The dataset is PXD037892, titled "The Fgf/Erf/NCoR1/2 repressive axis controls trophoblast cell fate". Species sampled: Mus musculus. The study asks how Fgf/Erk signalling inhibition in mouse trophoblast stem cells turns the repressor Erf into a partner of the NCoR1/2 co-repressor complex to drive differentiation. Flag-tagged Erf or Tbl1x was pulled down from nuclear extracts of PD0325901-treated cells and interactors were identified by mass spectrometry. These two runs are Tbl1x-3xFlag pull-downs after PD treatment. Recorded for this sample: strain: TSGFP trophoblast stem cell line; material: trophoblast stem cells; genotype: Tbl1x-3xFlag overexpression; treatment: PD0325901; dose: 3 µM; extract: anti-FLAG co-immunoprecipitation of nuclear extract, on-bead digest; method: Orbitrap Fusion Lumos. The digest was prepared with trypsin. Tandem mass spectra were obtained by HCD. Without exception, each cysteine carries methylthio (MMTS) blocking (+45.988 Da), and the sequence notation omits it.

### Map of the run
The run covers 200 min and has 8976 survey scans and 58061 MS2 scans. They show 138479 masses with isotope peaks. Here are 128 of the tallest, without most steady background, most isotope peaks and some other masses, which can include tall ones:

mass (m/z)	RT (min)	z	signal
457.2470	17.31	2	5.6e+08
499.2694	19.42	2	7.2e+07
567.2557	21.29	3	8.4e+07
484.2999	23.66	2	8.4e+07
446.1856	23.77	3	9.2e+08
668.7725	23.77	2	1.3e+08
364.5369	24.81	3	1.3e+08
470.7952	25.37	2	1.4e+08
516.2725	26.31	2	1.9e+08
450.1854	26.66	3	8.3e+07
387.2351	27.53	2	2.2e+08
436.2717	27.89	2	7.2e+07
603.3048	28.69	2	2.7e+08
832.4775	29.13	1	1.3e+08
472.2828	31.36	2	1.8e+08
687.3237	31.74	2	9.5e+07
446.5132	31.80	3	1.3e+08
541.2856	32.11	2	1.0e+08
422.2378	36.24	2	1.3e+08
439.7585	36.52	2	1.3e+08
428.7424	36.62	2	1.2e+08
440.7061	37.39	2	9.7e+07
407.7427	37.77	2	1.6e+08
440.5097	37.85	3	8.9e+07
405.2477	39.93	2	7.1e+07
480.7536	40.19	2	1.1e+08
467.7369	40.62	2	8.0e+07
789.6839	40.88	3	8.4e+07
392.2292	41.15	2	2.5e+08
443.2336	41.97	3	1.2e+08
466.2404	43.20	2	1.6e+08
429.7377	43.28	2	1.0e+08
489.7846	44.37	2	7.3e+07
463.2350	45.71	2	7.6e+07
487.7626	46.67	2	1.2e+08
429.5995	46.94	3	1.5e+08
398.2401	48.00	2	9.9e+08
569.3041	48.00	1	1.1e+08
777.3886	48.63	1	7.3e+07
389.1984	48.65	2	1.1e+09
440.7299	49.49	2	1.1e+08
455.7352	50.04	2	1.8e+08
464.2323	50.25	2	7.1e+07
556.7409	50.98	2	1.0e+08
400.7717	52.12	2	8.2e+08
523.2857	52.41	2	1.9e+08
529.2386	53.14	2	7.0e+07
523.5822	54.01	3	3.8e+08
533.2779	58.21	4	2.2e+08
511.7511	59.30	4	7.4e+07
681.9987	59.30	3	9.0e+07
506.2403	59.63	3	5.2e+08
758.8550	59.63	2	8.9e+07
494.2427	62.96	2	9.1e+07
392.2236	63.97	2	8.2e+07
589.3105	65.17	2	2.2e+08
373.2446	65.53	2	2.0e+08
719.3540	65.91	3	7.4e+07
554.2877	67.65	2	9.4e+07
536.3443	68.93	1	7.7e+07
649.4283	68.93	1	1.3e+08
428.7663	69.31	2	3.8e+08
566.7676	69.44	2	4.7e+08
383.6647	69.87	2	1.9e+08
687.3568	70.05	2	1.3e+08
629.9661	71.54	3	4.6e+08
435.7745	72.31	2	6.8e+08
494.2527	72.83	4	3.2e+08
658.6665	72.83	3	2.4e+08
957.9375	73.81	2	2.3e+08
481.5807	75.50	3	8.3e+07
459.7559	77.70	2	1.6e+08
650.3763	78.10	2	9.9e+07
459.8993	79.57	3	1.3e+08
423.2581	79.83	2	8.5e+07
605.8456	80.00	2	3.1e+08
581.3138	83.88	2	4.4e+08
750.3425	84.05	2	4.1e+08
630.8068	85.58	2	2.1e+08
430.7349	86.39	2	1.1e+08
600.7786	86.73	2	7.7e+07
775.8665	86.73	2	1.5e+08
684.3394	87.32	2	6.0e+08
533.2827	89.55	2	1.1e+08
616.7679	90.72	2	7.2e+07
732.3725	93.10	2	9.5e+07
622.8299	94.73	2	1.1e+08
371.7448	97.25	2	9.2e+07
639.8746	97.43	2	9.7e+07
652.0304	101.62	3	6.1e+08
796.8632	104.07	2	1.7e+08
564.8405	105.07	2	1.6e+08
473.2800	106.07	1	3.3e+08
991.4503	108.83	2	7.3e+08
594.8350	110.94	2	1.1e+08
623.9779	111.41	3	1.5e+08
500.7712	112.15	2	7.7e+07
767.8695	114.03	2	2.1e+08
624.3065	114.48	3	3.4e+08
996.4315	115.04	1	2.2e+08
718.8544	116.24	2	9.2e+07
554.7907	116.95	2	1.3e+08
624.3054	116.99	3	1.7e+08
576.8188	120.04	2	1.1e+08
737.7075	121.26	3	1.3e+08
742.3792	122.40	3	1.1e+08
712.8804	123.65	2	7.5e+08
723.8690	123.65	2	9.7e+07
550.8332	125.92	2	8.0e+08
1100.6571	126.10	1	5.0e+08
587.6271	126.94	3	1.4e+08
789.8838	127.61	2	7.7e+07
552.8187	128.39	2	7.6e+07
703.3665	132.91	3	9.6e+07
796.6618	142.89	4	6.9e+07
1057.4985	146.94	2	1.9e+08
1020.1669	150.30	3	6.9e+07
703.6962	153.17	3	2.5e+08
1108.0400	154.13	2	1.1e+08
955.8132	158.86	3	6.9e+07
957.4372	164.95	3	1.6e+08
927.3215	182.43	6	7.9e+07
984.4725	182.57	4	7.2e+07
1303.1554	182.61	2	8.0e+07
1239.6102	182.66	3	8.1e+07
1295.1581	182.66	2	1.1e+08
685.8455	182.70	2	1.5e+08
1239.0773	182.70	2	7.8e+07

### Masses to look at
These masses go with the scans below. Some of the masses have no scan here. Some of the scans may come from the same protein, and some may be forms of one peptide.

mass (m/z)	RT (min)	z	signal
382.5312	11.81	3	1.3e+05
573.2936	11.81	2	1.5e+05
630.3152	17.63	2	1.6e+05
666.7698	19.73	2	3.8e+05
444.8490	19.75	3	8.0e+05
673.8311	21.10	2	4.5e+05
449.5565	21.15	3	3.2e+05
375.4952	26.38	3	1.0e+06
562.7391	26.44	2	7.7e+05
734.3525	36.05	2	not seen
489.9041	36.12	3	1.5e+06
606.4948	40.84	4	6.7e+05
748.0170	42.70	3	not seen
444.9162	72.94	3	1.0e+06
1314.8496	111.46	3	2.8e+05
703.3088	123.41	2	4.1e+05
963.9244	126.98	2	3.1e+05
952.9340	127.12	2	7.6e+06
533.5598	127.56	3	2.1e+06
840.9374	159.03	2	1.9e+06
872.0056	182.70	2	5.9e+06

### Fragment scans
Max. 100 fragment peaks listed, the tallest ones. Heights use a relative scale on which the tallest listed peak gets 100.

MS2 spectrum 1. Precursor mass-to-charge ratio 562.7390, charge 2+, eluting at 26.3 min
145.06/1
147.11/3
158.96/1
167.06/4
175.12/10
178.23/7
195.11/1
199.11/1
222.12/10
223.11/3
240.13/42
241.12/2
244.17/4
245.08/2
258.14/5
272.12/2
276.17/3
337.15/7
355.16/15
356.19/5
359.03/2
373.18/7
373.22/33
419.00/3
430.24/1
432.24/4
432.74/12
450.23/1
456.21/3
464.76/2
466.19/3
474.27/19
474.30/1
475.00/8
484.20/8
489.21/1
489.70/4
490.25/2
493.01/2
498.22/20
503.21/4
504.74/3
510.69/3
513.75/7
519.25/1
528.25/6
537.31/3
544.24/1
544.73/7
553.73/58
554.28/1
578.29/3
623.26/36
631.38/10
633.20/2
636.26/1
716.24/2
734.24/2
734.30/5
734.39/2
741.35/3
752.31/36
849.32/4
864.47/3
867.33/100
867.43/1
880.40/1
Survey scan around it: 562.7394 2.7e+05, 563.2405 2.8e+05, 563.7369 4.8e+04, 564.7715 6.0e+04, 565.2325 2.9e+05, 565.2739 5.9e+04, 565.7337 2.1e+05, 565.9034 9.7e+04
Match: EKDECTPTR - 99%
Matched peaks:
  175.12 y1
  199.11 int(TP)
  240.13 b2-H2O
  241.12 b2-NH3
  245.08 int(DE)
  258.14 b2
  276.17 y2
  355.16 b3-H2O
  356.19 y3-NH3
  373.18 b3
  373.22 y3
  474.27 y4
  484.20 b4-H2O
  489.21 y8-H2O++
  489.70 y8-NH3++
  498.22 y8++
  553.73 p-H2O++
  623.26 y5
  633.20 b5-H2O
  734.24 b6-H2O
  734.30 y6-H2O
  752.31 y6
  867.33 y7

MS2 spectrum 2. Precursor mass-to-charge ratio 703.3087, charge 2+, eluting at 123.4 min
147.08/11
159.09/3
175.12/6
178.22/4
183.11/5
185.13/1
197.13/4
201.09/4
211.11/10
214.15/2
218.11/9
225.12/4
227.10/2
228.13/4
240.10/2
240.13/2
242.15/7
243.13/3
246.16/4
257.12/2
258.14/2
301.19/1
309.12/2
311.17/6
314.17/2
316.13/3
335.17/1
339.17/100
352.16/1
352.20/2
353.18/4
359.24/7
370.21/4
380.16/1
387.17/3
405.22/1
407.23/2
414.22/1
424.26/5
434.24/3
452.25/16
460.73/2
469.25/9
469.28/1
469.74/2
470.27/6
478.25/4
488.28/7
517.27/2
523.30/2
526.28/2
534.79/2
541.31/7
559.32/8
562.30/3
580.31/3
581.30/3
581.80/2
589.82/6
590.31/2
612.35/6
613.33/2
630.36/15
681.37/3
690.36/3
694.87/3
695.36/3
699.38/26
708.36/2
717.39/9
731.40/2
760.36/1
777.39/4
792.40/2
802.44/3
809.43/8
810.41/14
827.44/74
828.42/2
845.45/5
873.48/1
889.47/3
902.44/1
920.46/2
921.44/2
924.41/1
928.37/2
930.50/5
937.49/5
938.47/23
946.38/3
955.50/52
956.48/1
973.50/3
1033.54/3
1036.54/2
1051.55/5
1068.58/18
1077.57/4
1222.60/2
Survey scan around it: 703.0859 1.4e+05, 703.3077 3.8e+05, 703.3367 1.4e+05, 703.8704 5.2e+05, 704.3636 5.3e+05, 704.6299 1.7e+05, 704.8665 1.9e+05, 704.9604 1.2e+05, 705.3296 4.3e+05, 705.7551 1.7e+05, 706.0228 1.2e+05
Match: WEAVDESELEAQ - 40%; or anything else - 60%
Matched peaks:
  147.08 y1
  159.09 imm(W)
  201.09 y2-NH3
  218.11 y2
  316.13 b2
  387.17 b3
  928.37 b8-H2O
  946.38 b8

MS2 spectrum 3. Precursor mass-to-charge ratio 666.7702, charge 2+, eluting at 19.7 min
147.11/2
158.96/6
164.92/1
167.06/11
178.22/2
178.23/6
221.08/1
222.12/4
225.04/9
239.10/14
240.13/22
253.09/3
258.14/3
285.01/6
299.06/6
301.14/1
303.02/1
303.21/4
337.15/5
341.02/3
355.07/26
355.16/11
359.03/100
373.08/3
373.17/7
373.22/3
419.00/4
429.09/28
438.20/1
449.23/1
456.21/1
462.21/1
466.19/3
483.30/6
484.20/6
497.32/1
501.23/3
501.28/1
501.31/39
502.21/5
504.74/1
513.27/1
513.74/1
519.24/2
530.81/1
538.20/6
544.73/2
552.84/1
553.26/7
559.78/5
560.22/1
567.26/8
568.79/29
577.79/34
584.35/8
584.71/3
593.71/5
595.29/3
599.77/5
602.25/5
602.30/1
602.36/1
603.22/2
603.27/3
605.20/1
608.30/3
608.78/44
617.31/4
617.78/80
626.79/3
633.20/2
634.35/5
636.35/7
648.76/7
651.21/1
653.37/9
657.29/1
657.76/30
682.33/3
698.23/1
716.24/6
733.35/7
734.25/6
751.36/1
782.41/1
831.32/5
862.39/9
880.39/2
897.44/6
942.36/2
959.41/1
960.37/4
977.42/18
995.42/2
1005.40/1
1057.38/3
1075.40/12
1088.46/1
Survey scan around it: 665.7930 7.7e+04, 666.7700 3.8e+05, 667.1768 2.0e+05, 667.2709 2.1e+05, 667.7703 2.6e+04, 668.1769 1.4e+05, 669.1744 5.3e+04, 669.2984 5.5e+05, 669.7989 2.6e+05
Against scan 1, the neutral mass is about 208.06 Da heavier. Shared peaks include scan 1's b2 and b3. Shifted by that mass, divided by the ion's charge: scan 1's y4 to 682.33 (y5 here), y5 to 831.32 (y6 here), y6 to 960.37 (y7 here), y7 to 1075.40 (y8 here), y8++ to 602.25 (y9++ here).
Match: EKDECT[Phospho]PTRK - 99%
Matched peaks:
  147.11 y1
  240.13 b2-H2O
  258.14 b2
  303.21 y2
  355.16 b3-H2O
  373.17 b3
  483.30 y4-H2O
  484.20 b4-H2O
  501.31 y4
  502.21 b4
  538.20 y8++
  544.73 b9-H3PO4++
  553.26 y9-H3PO4++
  584.35 y5-H3PO4
  584.71 b9-H2O++
  593.71 b9++
  602.25 y9++
  617.78 p-H3PO4++
  633.20 b5-H2O
  651.21 b5
  657.76 p-H2O++
  682.33 y5
  733.35 y6-H3PO4
  734.25 b6-H3PO4
  831.32 y6
  862.39 y7-H3PO4
  942.36 y7-H2O
  960.37 y7
  977.42 y8-H3PO4
  1057.38 y8-H2O
  1075.40 y8

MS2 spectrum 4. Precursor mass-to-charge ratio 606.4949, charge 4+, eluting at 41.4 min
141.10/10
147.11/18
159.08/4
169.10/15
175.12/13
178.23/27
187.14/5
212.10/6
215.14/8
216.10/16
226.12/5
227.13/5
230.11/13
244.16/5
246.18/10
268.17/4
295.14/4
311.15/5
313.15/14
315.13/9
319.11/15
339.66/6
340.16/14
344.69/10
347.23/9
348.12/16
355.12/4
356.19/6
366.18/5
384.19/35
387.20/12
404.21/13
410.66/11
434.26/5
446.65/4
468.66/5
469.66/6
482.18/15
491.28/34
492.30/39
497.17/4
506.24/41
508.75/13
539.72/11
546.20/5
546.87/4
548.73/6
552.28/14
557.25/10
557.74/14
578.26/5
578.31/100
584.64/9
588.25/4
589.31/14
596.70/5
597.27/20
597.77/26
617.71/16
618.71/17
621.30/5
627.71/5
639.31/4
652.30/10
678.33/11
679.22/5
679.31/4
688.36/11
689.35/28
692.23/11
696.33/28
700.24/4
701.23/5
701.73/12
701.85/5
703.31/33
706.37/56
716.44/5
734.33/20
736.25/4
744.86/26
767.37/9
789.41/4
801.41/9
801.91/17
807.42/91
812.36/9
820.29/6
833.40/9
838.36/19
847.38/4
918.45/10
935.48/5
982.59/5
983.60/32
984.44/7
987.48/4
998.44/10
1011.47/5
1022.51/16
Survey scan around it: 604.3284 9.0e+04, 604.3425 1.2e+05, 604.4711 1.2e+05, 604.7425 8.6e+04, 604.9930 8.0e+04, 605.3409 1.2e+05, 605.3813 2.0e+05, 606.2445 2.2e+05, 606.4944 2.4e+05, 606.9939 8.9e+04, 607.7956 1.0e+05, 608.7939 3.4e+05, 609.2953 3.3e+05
Match: no confident match

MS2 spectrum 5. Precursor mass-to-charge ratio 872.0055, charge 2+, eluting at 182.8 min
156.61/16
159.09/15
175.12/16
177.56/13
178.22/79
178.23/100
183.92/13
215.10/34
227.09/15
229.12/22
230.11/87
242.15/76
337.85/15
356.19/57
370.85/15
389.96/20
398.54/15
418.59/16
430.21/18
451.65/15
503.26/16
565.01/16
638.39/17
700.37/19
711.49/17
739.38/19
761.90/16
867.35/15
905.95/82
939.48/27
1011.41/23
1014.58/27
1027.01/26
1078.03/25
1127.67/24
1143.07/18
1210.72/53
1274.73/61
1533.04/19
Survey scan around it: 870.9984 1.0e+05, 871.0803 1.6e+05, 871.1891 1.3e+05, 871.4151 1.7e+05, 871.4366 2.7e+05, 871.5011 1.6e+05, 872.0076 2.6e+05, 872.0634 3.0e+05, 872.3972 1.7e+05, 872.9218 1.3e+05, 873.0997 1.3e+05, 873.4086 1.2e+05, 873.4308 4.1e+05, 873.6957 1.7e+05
Match: LQNIFLGLVNIIEEK - 85%; or anything else - 15%
Matched peaks:
  242.15 b2
  356.19 b3
  503.26 int(QNIF)
  1014.58 y9
  1127.67 y10
  1274.73 y11

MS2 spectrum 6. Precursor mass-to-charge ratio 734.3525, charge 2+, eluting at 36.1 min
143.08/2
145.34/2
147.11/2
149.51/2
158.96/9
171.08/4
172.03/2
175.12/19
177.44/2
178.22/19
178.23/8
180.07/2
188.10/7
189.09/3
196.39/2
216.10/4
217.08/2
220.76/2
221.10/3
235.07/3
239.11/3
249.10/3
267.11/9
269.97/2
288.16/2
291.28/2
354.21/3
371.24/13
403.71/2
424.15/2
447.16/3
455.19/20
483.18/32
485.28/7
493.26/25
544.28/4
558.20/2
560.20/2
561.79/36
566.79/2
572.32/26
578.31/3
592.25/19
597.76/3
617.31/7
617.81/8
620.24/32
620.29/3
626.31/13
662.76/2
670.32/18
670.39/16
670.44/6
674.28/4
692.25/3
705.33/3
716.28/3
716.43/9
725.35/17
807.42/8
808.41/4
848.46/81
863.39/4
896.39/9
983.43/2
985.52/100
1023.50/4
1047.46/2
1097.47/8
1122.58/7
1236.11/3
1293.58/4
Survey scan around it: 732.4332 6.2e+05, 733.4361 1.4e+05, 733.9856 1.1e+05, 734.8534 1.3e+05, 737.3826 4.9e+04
Match: SEEHHLYSNPVR - 99%
Matched peaks:
  175.12 y1
  189.09 a2
  217.08 b2
  239.11 int(EH-CO)
  249.10 int(EH-H2O)
  267.11 int(EH)
  354.21 y3-NH3
  371.24 y3
  455.19 a4
  483.18 b4
  485.28 y4
  493.26 y8++
  561.79 y9++
  572.32 y5
  592.25 a5
  597.76 b10++
  617.31 y10-H2O++
  617.81 y10-H2O++ 13C
  620.24 b5
  626.31 y10++
  725.35 p-H2O++
  848.46 y7
  896.39 b7
  983.43 b8
  985.52 y8
  1097.47 b9
  1122.58 y9
  1293.58 b11

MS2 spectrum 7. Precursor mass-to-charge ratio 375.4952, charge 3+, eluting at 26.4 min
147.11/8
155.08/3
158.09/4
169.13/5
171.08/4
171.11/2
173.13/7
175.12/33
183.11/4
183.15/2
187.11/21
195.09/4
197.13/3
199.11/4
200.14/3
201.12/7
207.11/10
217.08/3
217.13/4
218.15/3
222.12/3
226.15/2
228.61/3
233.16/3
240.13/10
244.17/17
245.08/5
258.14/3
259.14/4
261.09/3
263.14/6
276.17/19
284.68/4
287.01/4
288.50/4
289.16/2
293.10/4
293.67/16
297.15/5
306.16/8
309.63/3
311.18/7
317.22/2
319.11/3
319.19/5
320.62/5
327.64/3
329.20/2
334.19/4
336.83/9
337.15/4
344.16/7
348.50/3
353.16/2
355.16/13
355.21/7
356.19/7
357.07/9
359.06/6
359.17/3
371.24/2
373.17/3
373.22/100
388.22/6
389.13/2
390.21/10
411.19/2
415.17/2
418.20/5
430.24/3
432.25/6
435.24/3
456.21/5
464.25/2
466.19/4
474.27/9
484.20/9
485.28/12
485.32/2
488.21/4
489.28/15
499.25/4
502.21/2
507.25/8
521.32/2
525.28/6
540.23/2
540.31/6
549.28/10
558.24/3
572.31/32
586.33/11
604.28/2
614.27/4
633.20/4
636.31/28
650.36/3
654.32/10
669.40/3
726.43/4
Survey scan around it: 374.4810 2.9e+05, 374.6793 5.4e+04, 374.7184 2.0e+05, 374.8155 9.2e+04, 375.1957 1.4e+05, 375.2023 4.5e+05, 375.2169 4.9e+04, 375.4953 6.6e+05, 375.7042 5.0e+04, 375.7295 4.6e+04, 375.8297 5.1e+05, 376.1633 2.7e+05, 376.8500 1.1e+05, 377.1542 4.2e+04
The same neutral mass as scan 1, at another charge and at about the same time. The peaks in common include scan 1's b2, b3, y1, y2, y3 and y4.
Match: EKDECTPTR - 99%
Matched peaks:
  158.09 y1-NH3
  175.12 y1
  187.11 y3++
  240.13 b2-H2O
  258.14 b2
  259.14 y2-NH3
  276.17 y2
  355.16 b3-H2O
  355.21 y3-H2O
  356.19 y3-NH3
  373.17 b3
  373.22 y3
  474.27 y4
  484.20 b4-H2O
  502.21 b4
  633.20 b5-H2O

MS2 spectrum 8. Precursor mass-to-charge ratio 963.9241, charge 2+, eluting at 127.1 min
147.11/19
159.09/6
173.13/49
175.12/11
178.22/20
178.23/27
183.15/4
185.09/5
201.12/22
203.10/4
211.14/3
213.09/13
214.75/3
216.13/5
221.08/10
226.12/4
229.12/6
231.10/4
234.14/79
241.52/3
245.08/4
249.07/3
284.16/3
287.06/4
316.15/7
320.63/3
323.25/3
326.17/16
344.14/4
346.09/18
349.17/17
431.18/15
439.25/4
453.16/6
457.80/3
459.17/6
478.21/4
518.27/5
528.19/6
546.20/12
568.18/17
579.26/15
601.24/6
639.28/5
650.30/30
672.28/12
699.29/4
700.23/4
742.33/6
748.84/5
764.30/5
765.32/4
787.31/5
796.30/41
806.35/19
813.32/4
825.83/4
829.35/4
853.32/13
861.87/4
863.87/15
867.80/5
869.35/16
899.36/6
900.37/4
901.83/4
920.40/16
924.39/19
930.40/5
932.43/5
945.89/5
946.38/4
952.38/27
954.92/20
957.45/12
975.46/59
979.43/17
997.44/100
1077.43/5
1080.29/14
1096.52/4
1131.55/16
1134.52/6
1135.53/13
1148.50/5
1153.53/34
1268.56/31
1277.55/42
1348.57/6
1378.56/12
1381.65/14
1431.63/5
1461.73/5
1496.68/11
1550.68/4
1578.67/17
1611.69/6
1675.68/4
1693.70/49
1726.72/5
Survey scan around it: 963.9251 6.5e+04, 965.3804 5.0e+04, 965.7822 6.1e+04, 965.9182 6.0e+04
Match: SLDDDLDGVPLDATEDSK with a sodium ion in place of a proton (+21.982 Da); the site is not settled - 90%
Matched peaks:
  147.11 y1
  173.13 a2
  183.15 int(PL-CO)
  201.12 b2
  203.10 int(TE-CO)
  211.14 int(PL)
  213.09 int(TE-H2O)
  216.13 y2-H2O
  229.12 int(LD)
  231.10 int(TE)
  234.14 y2
  245.08 int(ED)
  316.15 b3
  326.17 int(PLD)
  344.14 int(LDD)
  346.09 int(DDD)
  349.17 y3
  431.18 b4
  459.17 int(LDDD)
  478.21 y4
  528.19 b5-H2O
  546.20 b5
  579.26 y5
  650.30 y6
  748.84 y14++
  765.32 y7
  796.30 b7
  806.35 y15++
  853.32 b8
  863.87 y16++
  920.40 y17++
  924.39 a9
  952.38 b9
  954.92 p-H2O++
  957.45 y9-H2O
  975.46 y9
  1131.55 y11
  1268.56 y12
  1277.55 b12
  1381.65 y13
  1431.63 b14-H2O
  1496.68 y14
  1550.68 a15
  1578.67 b15
  1611.69 y15
  1675.68 b16-H2O
  1693.70 b16
  1726.72 y16

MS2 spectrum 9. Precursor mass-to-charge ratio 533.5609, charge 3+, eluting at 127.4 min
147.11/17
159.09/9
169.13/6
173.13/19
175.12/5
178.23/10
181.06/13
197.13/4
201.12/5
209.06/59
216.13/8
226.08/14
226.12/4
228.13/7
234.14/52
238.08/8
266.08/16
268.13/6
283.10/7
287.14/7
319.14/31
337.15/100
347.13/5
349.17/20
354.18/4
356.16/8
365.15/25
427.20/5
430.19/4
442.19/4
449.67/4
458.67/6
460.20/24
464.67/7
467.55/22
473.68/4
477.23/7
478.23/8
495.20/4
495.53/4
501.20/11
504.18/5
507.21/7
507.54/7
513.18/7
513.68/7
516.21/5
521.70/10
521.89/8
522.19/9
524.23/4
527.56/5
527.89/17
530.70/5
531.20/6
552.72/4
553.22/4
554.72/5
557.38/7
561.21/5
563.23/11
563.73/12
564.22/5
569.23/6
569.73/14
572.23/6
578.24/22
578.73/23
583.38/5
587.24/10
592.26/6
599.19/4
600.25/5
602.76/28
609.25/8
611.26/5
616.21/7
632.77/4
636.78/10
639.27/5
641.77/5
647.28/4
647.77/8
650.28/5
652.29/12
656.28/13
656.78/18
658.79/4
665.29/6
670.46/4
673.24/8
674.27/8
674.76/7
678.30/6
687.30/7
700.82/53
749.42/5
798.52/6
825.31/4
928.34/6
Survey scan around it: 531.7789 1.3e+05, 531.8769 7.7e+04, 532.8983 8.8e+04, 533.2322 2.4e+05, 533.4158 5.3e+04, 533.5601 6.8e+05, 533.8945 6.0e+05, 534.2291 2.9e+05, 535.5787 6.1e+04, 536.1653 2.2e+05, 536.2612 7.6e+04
Match: unknown

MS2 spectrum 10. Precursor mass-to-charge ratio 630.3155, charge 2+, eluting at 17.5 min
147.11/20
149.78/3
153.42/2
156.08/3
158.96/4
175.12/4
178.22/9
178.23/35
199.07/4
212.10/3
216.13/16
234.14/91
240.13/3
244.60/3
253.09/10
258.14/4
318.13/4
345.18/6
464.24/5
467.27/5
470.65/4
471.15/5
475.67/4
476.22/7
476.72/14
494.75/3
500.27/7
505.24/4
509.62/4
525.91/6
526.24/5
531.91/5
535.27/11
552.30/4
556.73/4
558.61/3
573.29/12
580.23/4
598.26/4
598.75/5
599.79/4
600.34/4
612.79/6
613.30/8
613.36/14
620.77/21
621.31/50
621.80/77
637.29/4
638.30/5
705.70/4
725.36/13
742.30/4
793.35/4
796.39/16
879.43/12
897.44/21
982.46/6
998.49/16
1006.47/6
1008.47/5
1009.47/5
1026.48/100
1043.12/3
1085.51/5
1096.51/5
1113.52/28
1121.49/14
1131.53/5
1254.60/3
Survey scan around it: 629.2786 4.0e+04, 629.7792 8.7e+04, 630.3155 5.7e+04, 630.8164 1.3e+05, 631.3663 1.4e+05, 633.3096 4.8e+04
Match: NPVREEATESK - 99%
Matched peaks:
  147.11 y1
  212.10 b2
  216.13 y2-H2O
  234.14 y2
  318.13 int(TES)
  345.18 y3-H2O
  464.24 y4
  467.27 b4
  535.27 y5
  573.29 y10++
  621.31 p-H2O++
  621.80 p-NH3++
  725.36 b6
  793.35 y7
  796.39 b7
  879.43 b8-H2O
  897.44 b8
  998.49 a9
  1008.47 b9-H2O
  1009.47 b9-NH3
  1026.48 b9
  1113.52 b10

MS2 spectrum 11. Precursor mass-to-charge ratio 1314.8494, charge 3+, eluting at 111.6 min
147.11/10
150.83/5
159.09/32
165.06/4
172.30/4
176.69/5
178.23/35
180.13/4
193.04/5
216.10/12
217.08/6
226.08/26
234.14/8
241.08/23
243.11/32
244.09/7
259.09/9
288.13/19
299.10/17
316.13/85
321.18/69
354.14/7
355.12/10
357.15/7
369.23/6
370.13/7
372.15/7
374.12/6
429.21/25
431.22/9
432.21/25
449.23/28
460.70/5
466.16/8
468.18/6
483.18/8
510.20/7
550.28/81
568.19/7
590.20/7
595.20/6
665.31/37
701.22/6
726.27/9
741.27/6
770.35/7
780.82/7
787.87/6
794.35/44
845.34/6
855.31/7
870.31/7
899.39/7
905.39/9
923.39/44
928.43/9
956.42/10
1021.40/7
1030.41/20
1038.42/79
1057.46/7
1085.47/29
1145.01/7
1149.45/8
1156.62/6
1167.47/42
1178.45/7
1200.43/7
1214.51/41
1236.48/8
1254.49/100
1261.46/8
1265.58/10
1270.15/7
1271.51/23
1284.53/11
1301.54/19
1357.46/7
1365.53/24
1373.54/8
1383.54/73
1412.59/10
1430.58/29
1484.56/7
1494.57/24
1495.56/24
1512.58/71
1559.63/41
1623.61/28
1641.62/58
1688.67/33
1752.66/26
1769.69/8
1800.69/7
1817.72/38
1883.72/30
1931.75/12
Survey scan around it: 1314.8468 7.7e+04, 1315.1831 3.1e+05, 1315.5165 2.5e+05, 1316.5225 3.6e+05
Match: WELFDQHEESEEEENQNQEEESEDEEDTQSSK - 99%
Matched peaks:
  147.11 y1
  159.09 imm(W)
  217.08 int(ES)
  234.14 y2
  241.08 int(EE-H2O)
  243.11 int(NQ)
  244.09 int(DQ)
  259.09 int(EE)
  288.13 a2
  316.13 b2
  321.18 y3
  354.14 int(ENQ-H2O)
  357.15 int(NQN)
  372.15 int(ENQ)
  374.12 int(EDE)
  429.21 b3
  431.22 y4-H2O
  432.21 y4-NH3
  449.23 y4
  483.18 int(HEES)
  510.20 int(DQHE)
  550.28 y5
  665.31 y6
  794.35 y7
  905.39 y8-H2O
  923.39 y8
  928.43 a7
  956.42 b7
  1021.40 y9-NH3
  1030.41 b16++
  1038.42 y9
  1085.47 b8
  1149.45 y10-H2O
  1167.47 y10
  1214.51 b9
  1236.48 y11-H2O
  1254.49 y11
  1271.51 b20-H2O++
  1301.54 b10
  1365.53 y12-H2O
  1383.54 y12
  1430.58 b11
  1494.57 y13-H2O
  1495.56 y13-NH3
  1512.58 y13
  1559.63 b12
  1623.61 y14-H2O
  1641.62 y14
  1688.67 b13
  1752.66 y15-NH3
  1769.69 y15
  1800.69 b14-NH3
  1817.72 b14
  1883.72 y16
  1931.75 b15

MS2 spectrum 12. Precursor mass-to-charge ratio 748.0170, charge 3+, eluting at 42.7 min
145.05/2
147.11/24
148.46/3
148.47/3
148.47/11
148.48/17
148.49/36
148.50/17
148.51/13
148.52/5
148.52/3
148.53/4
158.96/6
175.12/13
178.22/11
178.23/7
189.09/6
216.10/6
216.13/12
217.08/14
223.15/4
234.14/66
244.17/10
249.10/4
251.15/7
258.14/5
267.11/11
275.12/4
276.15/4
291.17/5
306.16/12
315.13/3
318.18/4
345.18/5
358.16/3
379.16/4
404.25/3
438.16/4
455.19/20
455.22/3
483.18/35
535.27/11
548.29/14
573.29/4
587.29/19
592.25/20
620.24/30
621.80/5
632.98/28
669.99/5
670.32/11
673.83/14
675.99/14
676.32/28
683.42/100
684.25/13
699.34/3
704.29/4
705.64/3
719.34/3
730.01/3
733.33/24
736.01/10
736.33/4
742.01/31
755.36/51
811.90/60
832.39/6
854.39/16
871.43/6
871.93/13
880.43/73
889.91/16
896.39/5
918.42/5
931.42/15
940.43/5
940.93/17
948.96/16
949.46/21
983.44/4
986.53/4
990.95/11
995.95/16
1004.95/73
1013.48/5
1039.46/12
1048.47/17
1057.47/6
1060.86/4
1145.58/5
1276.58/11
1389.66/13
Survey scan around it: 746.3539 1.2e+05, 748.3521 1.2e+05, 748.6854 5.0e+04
Relative to scan 6, this peptide measures about 774.34 Da heavier. Shared peaks include that scan's b2, b4, b5 and b7. Moved by the same mass, divided by the ion's charge: scan 6's y1 to 949.46 (y8 here), y3 to 1145.58 (y10 here), y8++ to 880.43 (y15++ here), y9++ to 948.96 (y16++ here), y10++ to 1013.48 (y17++ here).
Match: SEEHHLYSNPVREEATESK - 99%
Matched peaks:
  147.11 y1
  189.09 a2
  216.13 y2-H2O
  217.08 b2
  223.15 int(HL-CO)
  234.14 y2
  249.10 int(EH-H2O)
  251.15 int(HL)
  267.11 int(EH)
  275.12 int(HH)
  345.18 y3-H2O
  358.16 b6-H2O++
  455.19 a4
  483.18 b4
  535.27 y5
  573.29 y10++
  592.25 a5
  620.24 b5
  621.80 y11-NH3++
  632.98 y16+++
  673.83 y12++
  675.99 y17+++
  676.32 y17+++ 13C
  733.33 b6
  742.01 p-H2O+++
  755.36 y13++
  811.90 y14++
  854.39 b14++
  871.43 y15-H2O++
  871.93 y15-NH3++
  880.43 y15++
  889.91 b15++
  896.39 b7
  931.42 b16-H2O++
  940.43 b16++
  948.96 y16++
  949.46 y8
  995.95 b17-H2O++
  1004.95 b17++
  1013.48 y17++
  1039.46 b18-H2O++
  1048.47 b18++
  1145.58 y10

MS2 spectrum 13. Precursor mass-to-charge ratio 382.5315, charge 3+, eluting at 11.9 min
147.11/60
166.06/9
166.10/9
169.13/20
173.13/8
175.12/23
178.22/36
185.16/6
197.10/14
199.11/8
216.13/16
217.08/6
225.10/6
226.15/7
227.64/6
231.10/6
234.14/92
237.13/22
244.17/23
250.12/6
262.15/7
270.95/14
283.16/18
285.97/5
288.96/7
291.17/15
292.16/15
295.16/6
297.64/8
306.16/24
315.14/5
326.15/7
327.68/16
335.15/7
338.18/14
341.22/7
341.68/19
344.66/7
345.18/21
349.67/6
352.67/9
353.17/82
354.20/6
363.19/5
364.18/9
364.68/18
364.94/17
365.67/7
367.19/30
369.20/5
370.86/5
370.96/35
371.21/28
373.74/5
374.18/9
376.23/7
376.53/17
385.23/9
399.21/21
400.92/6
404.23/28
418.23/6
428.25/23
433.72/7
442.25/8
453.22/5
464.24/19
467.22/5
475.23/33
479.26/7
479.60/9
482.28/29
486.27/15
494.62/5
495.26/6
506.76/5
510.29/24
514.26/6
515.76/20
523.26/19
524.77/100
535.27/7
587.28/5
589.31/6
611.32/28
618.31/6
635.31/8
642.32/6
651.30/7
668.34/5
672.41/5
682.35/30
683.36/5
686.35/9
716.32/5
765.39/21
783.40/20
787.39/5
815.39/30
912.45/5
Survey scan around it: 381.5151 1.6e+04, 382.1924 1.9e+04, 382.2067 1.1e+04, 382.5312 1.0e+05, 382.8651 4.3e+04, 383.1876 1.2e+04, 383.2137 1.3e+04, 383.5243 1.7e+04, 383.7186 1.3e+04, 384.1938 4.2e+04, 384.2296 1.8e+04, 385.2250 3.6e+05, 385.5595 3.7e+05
Compared with scan 10, the neutral mass is about 114.04 Da lighter. The peaks in common include that scan's y1, y2, y4 and y5. Shifted by that mass: scan 10's b6 to 611.32 (b5 here), b7 to 682.35 (b6 here), b8 to 783.40 (b7 here), b9 to 912.45 (b8 here).
Match: PVREEATESK - 99%
Matched peaks:
  147.11 y1
  169.13 a2
  216.13 y2-H2O
  234.14 y2
  306.16 b5++
  341.68 b6++
  345.18 y3-H2O
  363.19 y3
  376.53 p-H2O+++
  464.24 y4
  475.23 y8++
  482.28 b4
  514.26 int(VREE)
  515.76 y9-H2O++
  524.77 y9++
  535.27 y5
  611.32 b5
  682.35 b6
  765.39 b7-H2O
  783.40 b7
  912.45 b8

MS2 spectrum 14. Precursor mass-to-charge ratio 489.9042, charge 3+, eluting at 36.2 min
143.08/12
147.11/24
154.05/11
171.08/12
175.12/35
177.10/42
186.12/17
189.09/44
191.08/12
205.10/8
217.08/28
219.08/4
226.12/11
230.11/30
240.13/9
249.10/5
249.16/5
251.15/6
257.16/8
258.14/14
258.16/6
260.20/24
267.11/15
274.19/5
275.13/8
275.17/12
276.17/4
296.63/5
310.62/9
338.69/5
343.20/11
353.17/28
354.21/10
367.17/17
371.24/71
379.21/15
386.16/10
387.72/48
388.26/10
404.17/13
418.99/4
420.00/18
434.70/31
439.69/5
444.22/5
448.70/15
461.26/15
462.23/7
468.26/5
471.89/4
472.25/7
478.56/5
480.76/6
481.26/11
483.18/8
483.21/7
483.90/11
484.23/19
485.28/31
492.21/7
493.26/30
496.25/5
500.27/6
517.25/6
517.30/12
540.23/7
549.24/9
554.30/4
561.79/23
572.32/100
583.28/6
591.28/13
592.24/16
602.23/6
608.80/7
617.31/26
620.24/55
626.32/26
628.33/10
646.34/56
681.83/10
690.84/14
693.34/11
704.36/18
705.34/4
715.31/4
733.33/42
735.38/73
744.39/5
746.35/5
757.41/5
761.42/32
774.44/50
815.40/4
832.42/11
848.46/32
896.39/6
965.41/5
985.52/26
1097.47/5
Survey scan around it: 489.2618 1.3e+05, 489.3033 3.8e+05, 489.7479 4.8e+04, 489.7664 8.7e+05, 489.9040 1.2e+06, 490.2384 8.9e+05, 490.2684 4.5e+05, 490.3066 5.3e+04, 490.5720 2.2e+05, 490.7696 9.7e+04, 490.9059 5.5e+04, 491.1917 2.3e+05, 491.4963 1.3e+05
Same neutral mass as scan 6, in a different charge state and at about the same time. Recurring here: that scan's y3, y4, y5, y7, y8, y8++, y9++ and y10++.
Match: SEEHHLYSNPVR - 99%
Matched peaks:
  175.12 y1
  186.12 y3++
  189.09 a2
  217.08 b2
  249.10 int(EH-H2O)
  251.15 int(HL)
  257.16 y2-NH3
  267.11 int(EH)
  274.19 y2
  275.13 int(HH)
  310.62 b5++
  354.21 y3-NH3
  367.17 b6++
  371.24 y3
  386.16 int(EHH-H2O)
  404.17 int(EHH)
  439.69 b7-H2O++
  448.70 b7++
  468.26 y4-NH3
  483.18 b4
  483.21 b8-H2O++
  483.90 p-H2O+++
  484.23 p-NH3+++
  485.28 y4
  492.21 b8++
  493.26 y8++
  517.25 int(EHHL)
  540.23 b9-H2O++
  549.24 b9++
  554.30 y5-H2O
  561.79 y9++
  572.32 y5
  592.24 a5
  602.23 b5-H2O
  617.31 y10-H2O++
  620.24 b5
  626.32 y10++
  681.83 y11-H2O++
  690.84 y11++
  715.31 b6-H2O
  733.33 b6
  735.38 y6
  848.46 y7
  896.39 b7
  965.41 b8-H2O
  985.52 y8
  1097.47 b9
Likely also present: GFKEEIQK [z=2] - y1 147.11, b2 205.10, y2 275.17, y3 388.26, b4 462.23, y4 517.30, b5 591.28, y5 646.34, b6 704.36, y6 774.44, b7 832.42

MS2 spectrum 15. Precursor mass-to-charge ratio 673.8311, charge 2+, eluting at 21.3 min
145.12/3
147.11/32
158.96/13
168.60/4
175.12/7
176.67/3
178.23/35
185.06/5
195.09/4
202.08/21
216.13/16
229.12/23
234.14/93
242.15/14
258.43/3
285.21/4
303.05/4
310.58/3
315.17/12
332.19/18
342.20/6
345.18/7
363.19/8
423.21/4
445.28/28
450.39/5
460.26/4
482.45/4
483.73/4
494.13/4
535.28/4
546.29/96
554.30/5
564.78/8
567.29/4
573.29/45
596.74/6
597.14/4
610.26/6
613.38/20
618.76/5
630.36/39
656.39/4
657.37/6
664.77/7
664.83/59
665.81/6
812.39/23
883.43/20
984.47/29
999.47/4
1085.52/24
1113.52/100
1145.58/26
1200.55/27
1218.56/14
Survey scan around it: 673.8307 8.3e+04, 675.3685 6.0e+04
Relative to scan 10, this peptide measures about 87.03 Da heavier. Recurring here: scan 10's y1, y2, y5 and y10++. Shifted by that mass: that scan's b4 to 554.30 (b5 here), b6 to 812.39 (b7 here), b7 to 883.43 (b8 here), b8 to 984.47 (b9 here), b9 to 1113.52 (b10 here).
Match: SNPVREEATESK - 99%
Matched peaks:
  147.11 y1
  185.06 b2-NH3
  202.08 b2
  216.13 y2-H2O
  234.14 y2
  345.18 y3-H2O
  363.19 y3
  483.73 b9-H2O++
  535.28 y5
  554.30 b5
  564.78 y10-NH3++
  573.29 y10++
  664.83 p-H2O++
  812.39 b7
  883.43 b8
  984.47 b9
  1085.52 a10
  1113.52 b10
  1145.58 y10
  1200.55 b11

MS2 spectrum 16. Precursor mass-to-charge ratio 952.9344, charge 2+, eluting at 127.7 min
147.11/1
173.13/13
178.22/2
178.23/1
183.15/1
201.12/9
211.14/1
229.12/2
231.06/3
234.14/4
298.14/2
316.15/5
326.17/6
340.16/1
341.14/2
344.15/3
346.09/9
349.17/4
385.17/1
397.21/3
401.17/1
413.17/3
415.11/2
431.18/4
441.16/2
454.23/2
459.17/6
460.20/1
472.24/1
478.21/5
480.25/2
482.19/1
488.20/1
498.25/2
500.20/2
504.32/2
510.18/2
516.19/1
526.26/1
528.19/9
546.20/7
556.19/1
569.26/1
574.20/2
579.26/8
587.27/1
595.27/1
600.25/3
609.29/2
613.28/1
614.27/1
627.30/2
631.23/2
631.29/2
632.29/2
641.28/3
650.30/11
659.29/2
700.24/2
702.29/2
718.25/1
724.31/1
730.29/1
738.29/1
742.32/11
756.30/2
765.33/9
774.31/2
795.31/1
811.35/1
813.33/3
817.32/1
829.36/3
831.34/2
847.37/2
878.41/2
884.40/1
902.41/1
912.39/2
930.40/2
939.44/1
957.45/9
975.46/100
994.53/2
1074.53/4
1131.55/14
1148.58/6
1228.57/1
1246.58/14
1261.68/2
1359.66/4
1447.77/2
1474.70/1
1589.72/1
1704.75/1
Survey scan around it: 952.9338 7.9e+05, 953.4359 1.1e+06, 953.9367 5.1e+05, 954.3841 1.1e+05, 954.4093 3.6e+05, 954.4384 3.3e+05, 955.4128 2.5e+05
Relative to scan 8, this peptide measures about 21.98 Da lighter. Shared peaks include that scan's y2, y3, y4, y5, y6, y7, y9 and y11. Shifted by that mass: scan 8's b7 to 774.31, b8 to 831.34, b9 to 930.40, y12 to 1246.58, y13 to 1359.66.
Match: SLDDDLDGVPLDATEDSK - 99%
Matched peaks:
  147.11 y1
  173.13 a2
  183.15 int(PL-CO)
  201.12 b2
  211.14 int(PL)
  229.12 int(LD)
  231.06 int(DD)
  234.14 y2
  298.14 b3-H2O
  316.15 b3
  326.17 int(PLD)
  344.15 int(LDD)
  346.09 int(DDD)
  349.17 y3
  397.21 int(PLDA)
  401.17 int(DLDG)
  413.17 b4-H2O
  431.18 b4
  459.17 int(LDDD)
  460.20 y4-H2O
  478.21 y4
  498.25 int(PLDAT)
  528.19 b5-H2O
  546.20 b5
  579.26 y5
  627.30 int(PLDATE)
  632.29 y6-H2O
  641.28 b6-H2O
  650.30 y6
  659.29 b6
  756.30 b7-H2O
  765.33 y7
  774.31 b7
  813.33 b8-H2O
  831.34 b8
  878.41 y8
  902.41 a9
  912.39 b9-H2O
  930.40 b9
  957.45 y9-H2O
  975.46 y9
  1074.53 y10
  1131.55 y11
  1228.57 y12-H2O
  1246.58 y12
  1359.66 y13
  1474.70 y14
  1589.72 y15
  1704.75 y16

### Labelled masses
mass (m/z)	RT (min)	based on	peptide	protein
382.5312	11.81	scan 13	PVREEATESK	U2surp
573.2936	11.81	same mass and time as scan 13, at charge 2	PVREEATESK	U2surp
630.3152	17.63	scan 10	NPVREEATESK	U2surp
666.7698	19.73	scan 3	EKDECT[Phospho]PTRK	U2surp
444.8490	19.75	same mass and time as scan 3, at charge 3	EKDECT[Phospho]PTRK	U2surp
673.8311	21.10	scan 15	SNPVREEATESK	U2surp
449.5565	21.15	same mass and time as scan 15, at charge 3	SNPVREEATESK	U2surp
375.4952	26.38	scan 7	EKDECTPTR	U2surp
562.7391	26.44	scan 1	EKDECTPTR	U2surp
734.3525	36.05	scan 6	SEEHHLYSNPVR	U2surp
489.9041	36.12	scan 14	SEEHHLYSNPVR	U2surp
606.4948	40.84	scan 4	not assigned	-
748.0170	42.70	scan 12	SEEHHLYSNPVREEATESK	U2surp
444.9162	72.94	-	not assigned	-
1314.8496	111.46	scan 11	WELFDQHEESEEEENQNQEEESEDEEDTQSSK	U2surp
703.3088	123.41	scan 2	WEAVDESELEAQ (only a guess)	U2surp, if the peptide is right
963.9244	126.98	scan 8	SLDDDLDGVPLDATEDSK, carrying a sodium ion in place of a proton (+21.982 Da) at an undetermined site	U2surp
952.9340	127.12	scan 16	SLDDDLDGVPLDATEDSK	U2surp
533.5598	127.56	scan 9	not assigned	-
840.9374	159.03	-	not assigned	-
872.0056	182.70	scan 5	LQNIFLGLVNIIEEK	U2surp

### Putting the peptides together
- Scans 1, 3, 5, 6, 7, 8, 10, 11, 12, 13, 14, 15 and 16: 10 peptides of U2 snRNP-associated SURP motif-containing protein (U2surp, Q6NV83). These scans cover residues 671-685, 731-748, 779-829 and 914-923 of its 1029 residues. Scan 2 may belong here too.